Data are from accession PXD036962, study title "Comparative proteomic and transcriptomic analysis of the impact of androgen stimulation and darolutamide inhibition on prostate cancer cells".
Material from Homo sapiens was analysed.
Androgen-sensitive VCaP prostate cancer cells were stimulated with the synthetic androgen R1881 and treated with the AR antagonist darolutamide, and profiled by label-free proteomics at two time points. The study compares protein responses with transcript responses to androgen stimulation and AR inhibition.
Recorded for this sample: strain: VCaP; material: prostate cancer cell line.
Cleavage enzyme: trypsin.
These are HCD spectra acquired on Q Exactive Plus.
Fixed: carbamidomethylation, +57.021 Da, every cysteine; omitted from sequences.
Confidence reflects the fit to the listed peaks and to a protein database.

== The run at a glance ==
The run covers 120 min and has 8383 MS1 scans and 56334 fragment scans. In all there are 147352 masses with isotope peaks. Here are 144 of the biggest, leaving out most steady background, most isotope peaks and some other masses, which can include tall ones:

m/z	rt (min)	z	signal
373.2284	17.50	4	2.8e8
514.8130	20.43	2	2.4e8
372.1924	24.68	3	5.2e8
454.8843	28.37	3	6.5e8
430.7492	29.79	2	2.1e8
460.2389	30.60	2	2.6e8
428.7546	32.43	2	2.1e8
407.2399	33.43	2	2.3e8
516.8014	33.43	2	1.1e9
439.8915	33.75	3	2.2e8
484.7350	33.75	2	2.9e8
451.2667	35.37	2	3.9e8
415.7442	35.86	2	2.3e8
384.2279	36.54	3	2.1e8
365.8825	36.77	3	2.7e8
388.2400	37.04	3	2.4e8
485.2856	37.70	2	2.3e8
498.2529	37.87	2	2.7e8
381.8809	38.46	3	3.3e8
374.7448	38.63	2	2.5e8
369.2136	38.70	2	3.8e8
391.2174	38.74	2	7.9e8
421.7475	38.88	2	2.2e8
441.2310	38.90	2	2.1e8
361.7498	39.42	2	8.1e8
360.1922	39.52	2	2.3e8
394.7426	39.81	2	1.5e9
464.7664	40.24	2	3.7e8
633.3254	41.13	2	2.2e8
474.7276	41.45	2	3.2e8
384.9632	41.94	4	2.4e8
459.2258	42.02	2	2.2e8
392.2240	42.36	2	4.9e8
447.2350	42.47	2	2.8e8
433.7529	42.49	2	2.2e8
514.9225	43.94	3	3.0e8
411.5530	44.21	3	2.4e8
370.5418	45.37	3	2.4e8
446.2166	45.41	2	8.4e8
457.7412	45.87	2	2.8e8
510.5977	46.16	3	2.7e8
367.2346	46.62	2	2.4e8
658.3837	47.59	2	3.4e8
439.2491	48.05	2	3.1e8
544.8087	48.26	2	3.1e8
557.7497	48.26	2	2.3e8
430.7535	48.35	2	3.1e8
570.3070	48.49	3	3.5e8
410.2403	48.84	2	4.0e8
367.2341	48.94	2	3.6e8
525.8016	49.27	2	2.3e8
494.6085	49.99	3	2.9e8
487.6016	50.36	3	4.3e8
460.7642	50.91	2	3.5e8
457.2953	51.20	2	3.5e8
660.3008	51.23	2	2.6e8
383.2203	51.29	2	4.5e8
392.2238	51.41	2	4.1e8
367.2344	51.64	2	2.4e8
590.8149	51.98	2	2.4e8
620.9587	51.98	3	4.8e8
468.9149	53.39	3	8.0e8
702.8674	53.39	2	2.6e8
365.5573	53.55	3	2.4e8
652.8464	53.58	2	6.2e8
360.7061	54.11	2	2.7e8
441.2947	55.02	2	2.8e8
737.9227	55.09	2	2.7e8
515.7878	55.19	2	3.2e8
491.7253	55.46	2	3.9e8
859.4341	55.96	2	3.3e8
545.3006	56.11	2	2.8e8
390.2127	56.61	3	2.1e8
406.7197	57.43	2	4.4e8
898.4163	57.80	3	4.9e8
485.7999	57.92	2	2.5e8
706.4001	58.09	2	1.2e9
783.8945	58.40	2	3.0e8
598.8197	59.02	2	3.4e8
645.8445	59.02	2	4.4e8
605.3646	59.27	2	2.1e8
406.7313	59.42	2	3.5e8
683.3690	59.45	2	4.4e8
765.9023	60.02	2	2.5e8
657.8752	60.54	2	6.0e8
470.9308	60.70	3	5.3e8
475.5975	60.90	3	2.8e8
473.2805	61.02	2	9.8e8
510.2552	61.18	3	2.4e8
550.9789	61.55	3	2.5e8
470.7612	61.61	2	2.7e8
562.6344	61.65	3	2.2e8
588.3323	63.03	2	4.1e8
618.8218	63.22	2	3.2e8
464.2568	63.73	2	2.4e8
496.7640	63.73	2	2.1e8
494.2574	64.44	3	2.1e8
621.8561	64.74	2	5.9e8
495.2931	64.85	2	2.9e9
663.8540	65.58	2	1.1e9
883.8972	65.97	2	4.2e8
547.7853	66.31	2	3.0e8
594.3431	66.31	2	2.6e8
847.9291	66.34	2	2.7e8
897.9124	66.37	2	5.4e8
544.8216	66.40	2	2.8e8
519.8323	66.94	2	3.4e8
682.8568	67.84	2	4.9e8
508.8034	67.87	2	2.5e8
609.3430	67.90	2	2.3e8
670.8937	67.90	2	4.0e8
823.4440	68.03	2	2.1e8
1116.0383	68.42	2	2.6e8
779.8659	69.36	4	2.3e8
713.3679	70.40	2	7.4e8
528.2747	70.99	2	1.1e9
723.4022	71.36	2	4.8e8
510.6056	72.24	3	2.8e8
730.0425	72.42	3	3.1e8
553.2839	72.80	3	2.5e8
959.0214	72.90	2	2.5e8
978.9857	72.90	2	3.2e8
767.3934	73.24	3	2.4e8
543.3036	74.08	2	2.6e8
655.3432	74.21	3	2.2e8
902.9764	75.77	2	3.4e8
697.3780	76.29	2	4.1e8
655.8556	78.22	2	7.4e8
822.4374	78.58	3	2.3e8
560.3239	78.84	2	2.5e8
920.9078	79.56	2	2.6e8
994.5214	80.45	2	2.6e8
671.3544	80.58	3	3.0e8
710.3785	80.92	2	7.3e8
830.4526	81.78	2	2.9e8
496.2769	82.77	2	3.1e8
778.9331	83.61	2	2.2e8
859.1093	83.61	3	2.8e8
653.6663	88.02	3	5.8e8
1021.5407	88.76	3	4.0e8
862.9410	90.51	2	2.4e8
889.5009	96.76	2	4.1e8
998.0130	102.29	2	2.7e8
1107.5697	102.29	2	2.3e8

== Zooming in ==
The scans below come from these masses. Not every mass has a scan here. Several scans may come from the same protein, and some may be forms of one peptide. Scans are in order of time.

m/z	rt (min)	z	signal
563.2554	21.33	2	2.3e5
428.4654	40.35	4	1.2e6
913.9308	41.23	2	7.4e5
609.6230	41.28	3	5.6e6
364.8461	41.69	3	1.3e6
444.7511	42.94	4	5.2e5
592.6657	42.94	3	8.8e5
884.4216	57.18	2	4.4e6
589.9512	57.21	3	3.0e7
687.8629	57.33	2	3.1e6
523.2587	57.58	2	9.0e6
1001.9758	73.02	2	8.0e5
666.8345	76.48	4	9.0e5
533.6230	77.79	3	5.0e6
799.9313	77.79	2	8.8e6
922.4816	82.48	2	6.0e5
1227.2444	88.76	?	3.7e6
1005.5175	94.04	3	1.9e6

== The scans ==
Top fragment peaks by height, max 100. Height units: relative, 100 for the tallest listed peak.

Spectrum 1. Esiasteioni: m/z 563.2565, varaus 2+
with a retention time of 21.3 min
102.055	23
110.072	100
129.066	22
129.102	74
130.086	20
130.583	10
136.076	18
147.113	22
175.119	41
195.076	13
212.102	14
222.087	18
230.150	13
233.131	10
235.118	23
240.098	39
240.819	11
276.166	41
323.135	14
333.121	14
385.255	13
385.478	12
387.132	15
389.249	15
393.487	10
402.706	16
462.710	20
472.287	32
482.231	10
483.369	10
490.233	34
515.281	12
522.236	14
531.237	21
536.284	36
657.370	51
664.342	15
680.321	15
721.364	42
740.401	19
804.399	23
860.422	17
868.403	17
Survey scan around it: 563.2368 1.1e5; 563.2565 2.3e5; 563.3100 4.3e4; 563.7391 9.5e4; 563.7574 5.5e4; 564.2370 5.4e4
First choice: EQM[Oxidation]GQM[Oxidation]LTR
Reliability: 99%
Other possibilities: none in contention
Ions assigned:
102.06: a1
175.12: y1
240.10: b2-H2O
276.17: y2
333.12: int. QM[Oxidation]G
387.13: b3-H2O
389.25: y3
472.29: y4-CH4SO
490.23: int. QM[Oxidation]LT
536.28: y4
657.37: y6-CH4SO
664.34: y5
721.36: y6
804.40: y7-CH4SO
868.40: y7

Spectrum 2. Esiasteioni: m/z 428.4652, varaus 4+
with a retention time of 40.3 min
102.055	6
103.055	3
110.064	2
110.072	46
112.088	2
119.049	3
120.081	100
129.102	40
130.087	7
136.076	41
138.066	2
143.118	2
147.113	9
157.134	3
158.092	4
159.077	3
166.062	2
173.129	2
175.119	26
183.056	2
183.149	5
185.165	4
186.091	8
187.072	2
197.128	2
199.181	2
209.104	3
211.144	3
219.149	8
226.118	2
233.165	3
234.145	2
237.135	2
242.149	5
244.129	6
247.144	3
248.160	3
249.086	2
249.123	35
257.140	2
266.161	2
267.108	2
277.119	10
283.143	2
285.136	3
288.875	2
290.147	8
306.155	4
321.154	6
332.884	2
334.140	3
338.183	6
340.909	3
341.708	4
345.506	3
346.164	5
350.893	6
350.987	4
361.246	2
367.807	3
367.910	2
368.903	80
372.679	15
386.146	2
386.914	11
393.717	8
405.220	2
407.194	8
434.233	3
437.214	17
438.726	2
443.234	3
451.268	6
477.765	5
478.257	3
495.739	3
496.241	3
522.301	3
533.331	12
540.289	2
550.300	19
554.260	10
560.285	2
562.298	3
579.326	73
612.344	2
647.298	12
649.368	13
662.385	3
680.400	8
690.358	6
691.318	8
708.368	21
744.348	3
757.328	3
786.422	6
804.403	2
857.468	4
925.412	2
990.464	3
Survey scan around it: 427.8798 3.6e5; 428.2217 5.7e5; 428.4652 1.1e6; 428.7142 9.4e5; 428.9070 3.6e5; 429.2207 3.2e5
First choice: KHETM[Oxidation]NPAHVLFDR
Reliability: 99%
Other possibilities: none in contention
Ions assigned:
102.06: imm. E
110.07: imm. H
112.09: imm. R-NH3
120.08: imm. F
158.09: y1-NH3
175.12: y1
266.16: b2
290.15: y2
306.16: int. PAH
393.72: y6++
437.21: y3
477.77: y8++
550.30: y4
649.37: y5
757.33: b6
786.42: y6
857.47: y7
925.41: b8

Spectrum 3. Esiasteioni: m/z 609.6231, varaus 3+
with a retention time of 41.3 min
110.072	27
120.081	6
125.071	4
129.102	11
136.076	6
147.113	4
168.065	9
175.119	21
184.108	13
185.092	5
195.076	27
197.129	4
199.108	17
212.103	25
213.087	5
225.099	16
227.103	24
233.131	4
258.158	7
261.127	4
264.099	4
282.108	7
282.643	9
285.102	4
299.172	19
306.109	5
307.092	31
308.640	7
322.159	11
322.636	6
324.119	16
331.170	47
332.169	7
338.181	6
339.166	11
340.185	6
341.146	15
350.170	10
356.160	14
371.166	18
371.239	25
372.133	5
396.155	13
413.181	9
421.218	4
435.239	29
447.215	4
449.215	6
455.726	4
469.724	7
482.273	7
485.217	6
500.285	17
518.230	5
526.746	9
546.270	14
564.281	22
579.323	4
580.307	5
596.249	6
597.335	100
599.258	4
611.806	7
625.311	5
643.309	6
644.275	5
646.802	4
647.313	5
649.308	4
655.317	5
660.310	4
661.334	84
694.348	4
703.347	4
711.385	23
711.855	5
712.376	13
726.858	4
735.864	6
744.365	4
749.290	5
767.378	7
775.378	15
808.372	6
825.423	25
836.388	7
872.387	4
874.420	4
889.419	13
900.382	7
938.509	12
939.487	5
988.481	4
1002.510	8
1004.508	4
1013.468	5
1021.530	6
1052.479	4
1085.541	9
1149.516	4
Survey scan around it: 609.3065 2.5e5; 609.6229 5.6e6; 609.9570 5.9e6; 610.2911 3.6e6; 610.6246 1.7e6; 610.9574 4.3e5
First choice: NPEISHM[Oxidation]LNNPELM[Oxidation]R
Reliability: 99%
Other possibilities: none in contention
Ions assigned:
110.07: imm. H
175.12: y1
184.11: a2
195.08: b2-NH3
212.10: b2
258.16: y2-CH4SO
282.64: y4++
299.17: y5-CH4SO++
324.12: b3-NH3
331.17: y5++
338.18: int. ISH
340.19: int. PEI
341.15: b3
371.24: y3-CH4SO
372.13: int. SHM[Oxidation]
413.18: b7++
435.24: y3
469.72: b8++
485.22: int. ISHM[Oxidation]
500.29: y4-CH4SO
518.23: b9-NH3++
526.75: b9++
546.27: y4-H2O
564.28: y4
597.34: y5-CH4SO
660.31: b6-H2O
661.33: y5
775.38: y6
825.42: y7-CH4SO
872.39: y7-NH3
889.42: y7
938.51: y8-CH4SO
988.48: b9-CH4SO
1002.51: y8
1052.48: b9
1085.54: y9-CH4SO

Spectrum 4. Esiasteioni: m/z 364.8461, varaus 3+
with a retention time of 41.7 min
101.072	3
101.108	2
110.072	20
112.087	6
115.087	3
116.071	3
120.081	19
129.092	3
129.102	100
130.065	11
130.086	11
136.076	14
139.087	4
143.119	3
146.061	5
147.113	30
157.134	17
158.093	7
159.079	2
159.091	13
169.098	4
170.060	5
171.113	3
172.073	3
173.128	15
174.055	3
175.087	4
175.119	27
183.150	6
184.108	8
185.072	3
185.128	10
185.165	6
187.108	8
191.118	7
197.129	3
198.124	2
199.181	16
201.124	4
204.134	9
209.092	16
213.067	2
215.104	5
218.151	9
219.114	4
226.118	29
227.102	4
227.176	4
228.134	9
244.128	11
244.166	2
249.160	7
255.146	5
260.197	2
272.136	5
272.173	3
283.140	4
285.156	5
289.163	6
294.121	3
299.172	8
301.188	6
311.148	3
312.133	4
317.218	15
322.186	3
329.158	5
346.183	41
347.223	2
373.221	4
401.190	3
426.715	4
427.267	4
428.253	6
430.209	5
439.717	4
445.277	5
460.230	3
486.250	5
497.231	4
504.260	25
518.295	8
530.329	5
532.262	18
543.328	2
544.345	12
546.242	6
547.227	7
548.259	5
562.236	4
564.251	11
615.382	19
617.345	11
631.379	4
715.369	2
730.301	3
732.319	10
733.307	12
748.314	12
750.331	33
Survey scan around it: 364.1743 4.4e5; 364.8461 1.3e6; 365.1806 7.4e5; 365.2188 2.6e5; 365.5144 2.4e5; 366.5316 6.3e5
First choice: VDKWW[Dioxidation]GNR
Reliability: 85%
Other possibilities: VDKW[Dioxidation]WGNR 5%
The fragments leave the site open.
Ions assigned (top candidate):
101.11: imm. K
112.09: imm. R-NH3
158.09: y1-NH3
159.09: imm. W
175.12: y1
187.11: a2
215.10: b2
272.14: y2-NH3
289.16: y2
329.16: y3-NH3
346.18: y3
430.21: int. DKW
439.72: y6++
497.23: y7++
546.24: y4-H2O
547.23: y4-NH3
564.25: y4
733.31: y5-NH3
750.33: y5

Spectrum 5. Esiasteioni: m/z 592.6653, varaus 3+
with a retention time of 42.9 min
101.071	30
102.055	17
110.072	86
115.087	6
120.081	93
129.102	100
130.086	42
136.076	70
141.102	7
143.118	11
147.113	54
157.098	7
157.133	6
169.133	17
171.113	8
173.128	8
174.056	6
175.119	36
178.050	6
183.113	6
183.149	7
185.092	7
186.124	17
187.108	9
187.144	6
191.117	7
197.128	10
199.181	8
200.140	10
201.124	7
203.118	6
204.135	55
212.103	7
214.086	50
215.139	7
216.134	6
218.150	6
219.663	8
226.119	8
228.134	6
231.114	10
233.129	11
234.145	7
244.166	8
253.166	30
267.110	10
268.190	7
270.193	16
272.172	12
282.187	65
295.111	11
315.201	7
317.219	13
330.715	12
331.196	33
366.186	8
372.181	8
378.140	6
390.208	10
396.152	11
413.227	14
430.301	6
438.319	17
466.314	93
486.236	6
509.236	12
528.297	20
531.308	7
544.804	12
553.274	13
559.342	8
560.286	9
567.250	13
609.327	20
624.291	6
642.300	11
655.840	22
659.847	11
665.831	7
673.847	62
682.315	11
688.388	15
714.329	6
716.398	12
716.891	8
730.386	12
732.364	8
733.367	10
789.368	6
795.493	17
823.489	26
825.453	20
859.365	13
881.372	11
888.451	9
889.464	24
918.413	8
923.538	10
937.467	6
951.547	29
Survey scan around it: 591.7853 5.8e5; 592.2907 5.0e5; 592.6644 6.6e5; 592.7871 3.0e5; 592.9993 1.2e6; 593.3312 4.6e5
First choice: LRPVPPYQHEEIIGK
Reliability: 99%
Other possibilities: none in contention
Ions assigned:
101.07: imm. Q
102.06: imm. E
110.07: imm. H
129.10: y1-H2O
130.09: y1-NH3
136.08: imm. Y
143.12: int. IG-CO
147.11: y1
169.13: int. PV-CO
171.11: int. IG
175.12: b3-H2O++
186.12: y2-H2O
187.11: y2-NH3
197.13: int. PV
204.14: y2
253.17: b2-NH3
267.11: int. HE
270.19: b2
282.19: b5++
317.22: y3
330.72: b6++
378.14: int. HEE-H2O
396.15: int. HEE
413.23: y7++
430.30: y4
438.32: a4
466.31: b4
486.24: int. PPYQ
509.24: int. HEEI
544.80: b9++
559.34: y5
609.33: b10++
655.84: y11++
673.85: b11++
688.39: y6
730.39: b12++
795.49: a7
823.49: b7
825.45: y7
951.55: b8

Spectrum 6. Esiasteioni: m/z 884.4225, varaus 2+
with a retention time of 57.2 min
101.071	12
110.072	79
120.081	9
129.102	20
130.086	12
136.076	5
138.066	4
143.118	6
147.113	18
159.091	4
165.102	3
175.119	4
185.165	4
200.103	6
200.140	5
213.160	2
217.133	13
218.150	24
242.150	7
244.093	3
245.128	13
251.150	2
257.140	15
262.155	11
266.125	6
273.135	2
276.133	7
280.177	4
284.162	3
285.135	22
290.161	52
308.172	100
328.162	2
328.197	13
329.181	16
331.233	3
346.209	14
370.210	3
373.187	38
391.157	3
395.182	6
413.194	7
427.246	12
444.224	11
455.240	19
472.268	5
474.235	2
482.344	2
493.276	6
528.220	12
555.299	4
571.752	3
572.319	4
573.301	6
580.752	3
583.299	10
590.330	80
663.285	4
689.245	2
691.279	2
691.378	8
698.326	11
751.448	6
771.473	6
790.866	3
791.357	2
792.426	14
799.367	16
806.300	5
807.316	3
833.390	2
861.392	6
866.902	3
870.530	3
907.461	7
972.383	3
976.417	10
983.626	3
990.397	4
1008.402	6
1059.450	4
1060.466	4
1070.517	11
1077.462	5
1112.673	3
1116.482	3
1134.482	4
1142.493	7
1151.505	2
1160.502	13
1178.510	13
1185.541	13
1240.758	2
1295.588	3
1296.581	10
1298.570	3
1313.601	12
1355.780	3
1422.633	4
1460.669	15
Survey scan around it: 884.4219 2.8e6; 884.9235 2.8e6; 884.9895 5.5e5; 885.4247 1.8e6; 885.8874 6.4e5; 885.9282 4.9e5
First choice: GIHFQDYDTTPFQAK
Reliability: 99%
Other possibilities: none in contention
Ions assigned:
101.07: imm. Q
110.07: imm. H
120.08: imm. F
129.10: y1-H2O
130.09: y1-NH3
136.08: imm. Y
143.12: a2
147.11: y1
200.10: int. QA
200.14: y2-H2O
217.13: int. PF-CO
218.15: y2
244.09: int. QD
245.13: int. PF
251.15: int. IH
257.14: int. HF-CO
276.13: int. FQ
280.18: a3
285.14: int. HF
290.16: b3-H2O
308.17: b3
328.20: y3-H2O
329.18: y3-NH3
346.21: y3
373.19: int. PFQ
413.19: int. HFQ
427.25: a4
444.22: int. PFQA
455.24: b4
474.24: int. TPFQ
493.28: y4
528.22: int. HFQD
573.30: y5-NH3
580.75: b10-H2O++
583.30: b5
590.33: y5
691.38: y6
698.33: b6
792.43: y7
799.37: y13++
833.39: a7
861.39: b7
976.42: b8
1059.45: b9-H2O
1070.52: y9
1077.46: b9
1160.50: b10-H2O
1178.51: b10
1185.54: y10
1295.59: y11-H2O
1296.58: y11-NH3
1313.60: y11
1422.63: b12
1460.67: y12

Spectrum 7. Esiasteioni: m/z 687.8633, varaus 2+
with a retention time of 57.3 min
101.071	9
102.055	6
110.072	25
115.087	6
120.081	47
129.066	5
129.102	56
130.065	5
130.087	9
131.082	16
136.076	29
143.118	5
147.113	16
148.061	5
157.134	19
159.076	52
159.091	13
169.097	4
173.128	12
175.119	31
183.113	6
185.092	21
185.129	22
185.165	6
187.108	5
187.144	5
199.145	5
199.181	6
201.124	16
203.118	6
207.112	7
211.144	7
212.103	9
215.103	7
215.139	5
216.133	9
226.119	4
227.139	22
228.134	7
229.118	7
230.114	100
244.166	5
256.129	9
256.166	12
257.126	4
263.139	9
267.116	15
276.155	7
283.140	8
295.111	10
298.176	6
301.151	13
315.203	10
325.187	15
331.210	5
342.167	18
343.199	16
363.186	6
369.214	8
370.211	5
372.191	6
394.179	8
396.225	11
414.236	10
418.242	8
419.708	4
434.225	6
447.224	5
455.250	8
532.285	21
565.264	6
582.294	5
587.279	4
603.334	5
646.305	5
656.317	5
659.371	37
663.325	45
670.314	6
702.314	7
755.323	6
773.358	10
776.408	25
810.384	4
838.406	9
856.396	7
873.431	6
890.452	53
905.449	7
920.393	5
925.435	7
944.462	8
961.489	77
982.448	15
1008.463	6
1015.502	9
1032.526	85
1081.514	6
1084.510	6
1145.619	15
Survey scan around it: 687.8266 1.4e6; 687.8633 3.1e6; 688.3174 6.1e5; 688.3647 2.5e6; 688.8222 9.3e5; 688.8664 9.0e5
First choice: SAALAANLMNSGVR
Reliability: 99%
Other possibilities: none in contention
Ions assigned:
131.08: a2
157.13: int. AL-CO
159.08: b2
175.12: y1
185.13: int. AL
212.10: b3-H2O
228.13: int. NL
230.11: b3
256.17: int. AAL
257.13: int. AAN
315.20: a4
325.19: b4-H2O
331.21: y3
343.20: b4
370.21: int. LAAN
396.23: b5-H2O
414.24: b5
418.24: y4
532.29: y5
582.29: b7-NH3
646.31: y6-NH3
663.33: y6
776.41: y7
873.43: y8-NH3
890.45: y8
944.46: y9-NH3
961.49: y9
1015.50: y10-NH3
1032.53: y10
1084.51: b12-NH3
1145.62: y11

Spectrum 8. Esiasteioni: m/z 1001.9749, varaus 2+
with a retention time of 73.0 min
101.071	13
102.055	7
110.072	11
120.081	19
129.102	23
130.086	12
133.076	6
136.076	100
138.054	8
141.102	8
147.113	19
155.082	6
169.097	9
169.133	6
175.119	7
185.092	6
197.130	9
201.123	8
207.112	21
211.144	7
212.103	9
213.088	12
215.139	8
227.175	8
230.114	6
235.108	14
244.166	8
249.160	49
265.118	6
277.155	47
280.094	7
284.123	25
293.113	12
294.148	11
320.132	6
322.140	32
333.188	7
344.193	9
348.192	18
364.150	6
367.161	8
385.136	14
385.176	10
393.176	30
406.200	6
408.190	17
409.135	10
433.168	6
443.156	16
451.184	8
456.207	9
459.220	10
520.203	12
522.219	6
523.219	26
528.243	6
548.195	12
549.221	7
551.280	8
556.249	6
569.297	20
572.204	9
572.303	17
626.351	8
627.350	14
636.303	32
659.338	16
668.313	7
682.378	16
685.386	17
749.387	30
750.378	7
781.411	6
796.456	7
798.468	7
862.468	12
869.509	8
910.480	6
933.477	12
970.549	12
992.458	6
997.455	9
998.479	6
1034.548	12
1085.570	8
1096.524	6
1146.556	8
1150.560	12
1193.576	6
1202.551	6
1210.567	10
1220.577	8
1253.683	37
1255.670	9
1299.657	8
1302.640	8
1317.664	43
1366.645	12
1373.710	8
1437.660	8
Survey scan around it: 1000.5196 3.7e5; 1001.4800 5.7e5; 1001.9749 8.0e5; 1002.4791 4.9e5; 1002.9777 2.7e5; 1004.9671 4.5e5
First choice: QTDGYAGVNVTDLTM[Oxidation]SWK at M+1
Reliability: 80%
Other possibilities: anything else 20%
Ions assigned:
101.07: a1
129.10: y1-H2O
130.09: y1-NH3
136.08: imm. Y
147.11: y1
212.10: b2-H2O
213.09: b2-NH3
230.11: b2
333.19: y2
385.14: b4-NH3
548.20: b5-NH3
668.31: y5
992.46: prec-H2O++
997.46: y8
1096.52: y9
1210.57: y10
1366.65: y12

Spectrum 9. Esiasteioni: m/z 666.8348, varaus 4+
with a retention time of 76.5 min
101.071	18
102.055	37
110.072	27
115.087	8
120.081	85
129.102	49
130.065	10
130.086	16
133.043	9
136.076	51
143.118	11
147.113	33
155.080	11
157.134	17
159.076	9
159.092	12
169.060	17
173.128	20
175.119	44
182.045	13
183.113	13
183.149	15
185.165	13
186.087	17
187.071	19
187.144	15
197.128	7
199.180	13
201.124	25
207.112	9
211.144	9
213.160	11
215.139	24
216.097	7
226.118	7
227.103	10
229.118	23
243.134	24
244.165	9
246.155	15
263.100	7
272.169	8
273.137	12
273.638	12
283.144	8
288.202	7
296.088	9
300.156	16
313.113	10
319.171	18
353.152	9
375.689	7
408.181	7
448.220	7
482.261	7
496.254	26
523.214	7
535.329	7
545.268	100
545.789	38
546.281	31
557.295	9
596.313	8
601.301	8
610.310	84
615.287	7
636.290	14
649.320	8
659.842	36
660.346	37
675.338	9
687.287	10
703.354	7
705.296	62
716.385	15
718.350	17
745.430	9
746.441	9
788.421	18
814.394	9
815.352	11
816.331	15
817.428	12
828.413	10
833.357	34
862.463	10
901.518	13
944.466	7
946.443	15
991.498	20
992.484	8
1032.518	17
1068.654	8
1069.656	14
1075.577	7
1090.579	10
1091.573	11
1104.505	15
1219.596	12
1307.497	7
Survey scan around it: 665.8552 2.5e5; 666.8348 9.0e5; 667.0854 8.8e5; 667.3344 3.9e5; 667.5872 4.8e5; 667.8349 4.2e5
First choice: TM[Oxidation]HHLLLEVEVIEGTLQCPESGR
Reliability: 99%
Other possibilities: none in contention
Ions assigned:
101.07: imm. Q
102.06: imm. E
110.07: imm. H
133.04: imm. C(cam)
175.12: y1
216.10: y4-NH3++
273.14: y5++
300.16: int. IEG
319.17: y3
353.15: y6++
408.18: y7-H2O++
448.22: y4
496.25: b8++
523.21: b4
545.27: y5
545.79: b9++
601.30: b10-H2O++
610.31: b10++
636.29: b5
659.84: b11++
660.35: b11++ M+1
687.29: y6-H2O
705.30: y6
716.39: b12++
815.35: y7-H2O
816.33: y7-NH3
828.41: y15-H2O++
833.36: y7
862.46: b7
946.44: y8
991.50: b8
1090.58: b9
1091.57: b9 M+1
1104.51: y10
1219.60: b10

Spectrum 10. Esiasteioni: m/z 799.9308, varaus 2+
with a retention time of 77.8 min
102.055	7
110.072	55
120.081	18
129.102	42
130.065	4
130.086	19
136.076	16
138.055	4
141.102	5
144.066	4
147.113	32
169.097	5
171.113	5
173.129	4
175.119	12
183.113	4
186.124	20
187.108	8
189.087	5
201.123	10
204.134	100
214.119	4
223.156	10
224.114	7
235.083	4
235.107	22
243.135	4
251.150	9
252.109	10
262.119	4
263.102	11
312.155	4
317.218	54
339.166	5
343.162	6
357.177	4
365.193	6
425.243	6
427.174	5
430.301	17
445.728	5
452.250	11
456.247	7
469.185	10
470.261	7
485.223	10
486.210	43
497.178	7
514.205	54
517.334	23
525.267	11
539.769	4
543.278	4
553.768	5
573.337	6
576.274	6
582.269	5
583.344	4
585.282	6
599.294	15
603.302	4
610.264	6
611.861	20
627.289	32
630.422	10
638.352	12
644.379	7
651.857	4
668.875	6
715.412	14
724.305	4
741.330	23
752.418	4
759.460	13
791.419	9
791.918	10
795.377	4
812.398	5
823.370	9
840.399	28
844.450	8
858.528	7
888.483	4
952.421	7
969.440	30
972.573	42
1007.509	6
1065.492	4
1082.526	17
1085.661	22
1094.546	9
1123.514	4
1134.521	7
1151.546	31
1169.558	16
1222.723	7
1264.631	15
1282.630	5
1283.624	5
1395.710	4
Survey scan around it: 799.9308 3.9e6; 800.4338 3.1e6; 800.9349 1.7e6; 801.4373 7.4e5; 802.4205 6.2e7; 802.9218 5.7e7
First choice: DFNHINVELSLLGK
Reliability: 99%
Other possibilities: none in contention
Ions assigned:
102.06: imm. E
110.07: imm. H
120.08: imm. F
129.10: y1-H2O
130.09: y1-NH3
147.11: y1
171.11: int. LG
173.13: int. LS-CO
183.11: int. LS-H2O
186.12: y2-H2O
187.11: y2-NH3
201.12: int. LS
204.13: y2
214.12: int. NV
223.16: int. HI-CO
224.11: int. NH-CO
235.11: a2
243.14: int. EL
251.15: int. HI
252.11: int. NH
262.12: int. FN
263.10: b2
317.22: y3
343.16: int. NVE
365.19: int. NHI
430.30: y4
456.25: int. INVE
485.22: b8++
486.21: a4
497.18: b4-NH3
514.21: b4
517.33: y5
576.27: b10-H2O++
585.28: b10++
599.29: a5
610.26: b5-NH3
611.86: y11++
627.29: b5
630.42: y6
724.31: b6-NH3
741.33: b6
759.46: y7
791.42: prec-NH3++
791.92: prec-NH3++ M+1
823.37: b7-NH3
840.40: b7
858.53: y8
952.42: b8-NH3
969.44: b8
972.57: y9
1065.49: b9-NH3
1082.53: b9
1085.66: y10
1151.55: b10-H2O
1169.56: b10
1222.72: y11
1264.63: b11-H2O
1282.63: b11
1283.62: b11 M+1

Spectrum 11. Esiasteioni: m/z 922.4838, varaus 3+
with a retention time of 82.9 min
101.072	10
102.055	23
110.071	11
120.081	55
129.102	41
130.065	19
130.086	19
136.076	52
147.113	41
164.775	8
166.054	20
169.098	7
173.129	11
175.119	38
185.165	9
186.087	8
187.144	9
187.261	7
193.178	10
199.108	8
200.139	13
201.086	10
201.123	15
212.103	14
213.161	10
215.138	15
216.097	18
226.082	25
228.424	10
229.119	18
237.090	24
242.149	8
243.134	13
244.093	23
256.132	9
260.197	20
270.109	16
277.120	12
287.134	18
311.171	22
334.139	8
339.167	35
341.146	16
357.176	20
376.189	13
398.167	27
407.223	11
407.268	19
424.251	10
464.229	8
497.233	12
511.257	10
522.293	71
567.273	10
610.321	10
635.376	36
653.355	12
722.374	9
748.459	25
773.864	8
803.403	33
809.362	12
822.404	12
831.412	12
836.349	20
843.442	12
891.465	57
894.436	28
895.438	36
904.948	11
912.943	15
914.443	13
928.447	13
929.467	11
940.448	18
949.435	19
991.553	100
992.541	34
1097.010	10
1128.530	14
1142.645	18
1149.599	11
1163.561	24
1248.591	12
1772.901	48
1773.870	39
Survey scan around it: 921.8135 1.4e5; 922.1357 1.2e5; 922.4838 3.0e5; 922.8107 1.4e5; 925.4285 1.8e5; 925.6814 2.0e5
First choice: no reliable match

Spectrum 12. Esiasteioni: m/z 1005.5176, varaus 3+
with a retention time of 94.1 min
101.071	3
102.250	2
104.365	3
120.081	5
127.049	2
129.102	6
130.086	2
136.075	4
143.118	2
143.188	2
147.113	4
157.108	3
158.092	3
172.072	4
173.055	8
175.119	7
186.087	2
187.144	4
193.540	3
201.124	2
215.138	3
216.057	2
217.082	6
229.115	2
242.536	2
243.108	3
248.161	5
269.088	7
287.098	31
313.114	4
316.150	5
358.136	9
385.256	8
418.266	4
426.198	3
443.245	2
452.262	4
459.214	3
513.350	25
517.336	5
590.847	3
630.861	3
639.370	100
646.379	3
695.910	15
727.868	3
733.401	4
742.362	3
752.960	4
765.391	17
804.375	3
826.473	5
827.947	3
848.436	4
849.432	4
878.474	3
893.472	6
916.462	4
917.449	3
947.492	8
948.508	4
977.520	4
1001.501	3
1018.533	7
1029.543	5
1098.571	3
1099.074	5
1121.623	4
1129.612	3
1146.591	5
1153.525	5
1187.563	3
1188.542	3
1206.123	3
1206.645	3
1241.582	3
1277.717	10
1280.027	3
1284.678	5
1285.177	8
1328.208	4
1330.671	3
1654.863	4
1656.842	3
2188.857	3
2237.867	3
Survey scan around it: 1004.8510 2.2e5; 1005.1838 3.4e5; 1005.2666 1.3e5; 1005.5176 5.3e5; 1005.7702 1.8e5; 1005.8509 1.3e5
First choice: no reliable match

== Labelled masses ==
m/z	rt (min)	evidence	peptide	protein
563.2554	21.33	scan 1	EQM[Oxidation]GQM[Oxidation]LTR	QRICH1
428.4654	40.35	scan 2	KHETM[Oxidation]NPAHVLFDR	MICAL3
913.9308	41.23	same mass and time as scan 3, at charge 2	NPEISHM[Oxidation]LNNPELM[Oxidation]R	UBQLN4
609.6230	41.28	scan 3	NPEISHM[Oxidation]LNNPELM[Oxidation]R	UBQLN4
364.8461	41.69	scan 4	VDKWW[Dioxidation]GNR (site uncertain)	RPL9
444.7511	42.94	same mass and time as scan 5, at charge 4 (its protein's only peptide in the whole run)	LRPVPPYQHEEIIGK	ZNF618 (rests on one peptide)
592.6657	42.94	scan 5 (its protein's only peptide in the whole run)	LRPVPPYQHEEIIGK	ZNF618 (rests on one peptide)
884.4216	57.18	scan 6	GIHFQDYDTTPFQAK	HPGD
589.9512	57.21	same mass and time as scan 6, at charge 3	GIHFQDYDTTPFQAK	HPGD
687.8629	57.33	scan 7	SAALAANLMNSGVR	HPGD
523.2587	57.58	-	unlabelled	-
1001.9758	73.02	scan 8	QTDGYAGVNVTDLTM[Oxidation]SWK at M+1 (uncertain)	MICAL3, if the peptide is right
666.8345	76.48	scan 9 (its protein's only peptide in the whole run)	TM[Oxidation]HHLLLEVEVIEGTLQCPESGR	TRMT112 (rests on one peptide)
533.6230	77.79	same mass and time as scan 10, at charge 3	DFNHINVELSLLGK	RPL9
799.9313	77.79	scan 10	DFNHINVELSLLGK	RPL9
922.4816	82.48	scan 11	unlabelled	-
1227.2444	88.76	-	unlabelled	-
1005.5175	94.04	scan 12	unlabelled	-

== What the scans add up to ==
- Scans 4 and 10: 2 peptides of Large ribosomal subunit protein uL6 (RPL9, P32969). These scans cover residues 37-50 and 57-64 of its 192 residues.
- Scans 6 and 7: 2 peptides of 15-hydroxyprostaglandin dehydrogenase [NAD(+)] (HPGD, P15428). These scans cover residues 164-177 and 250-264 of its 266 residues.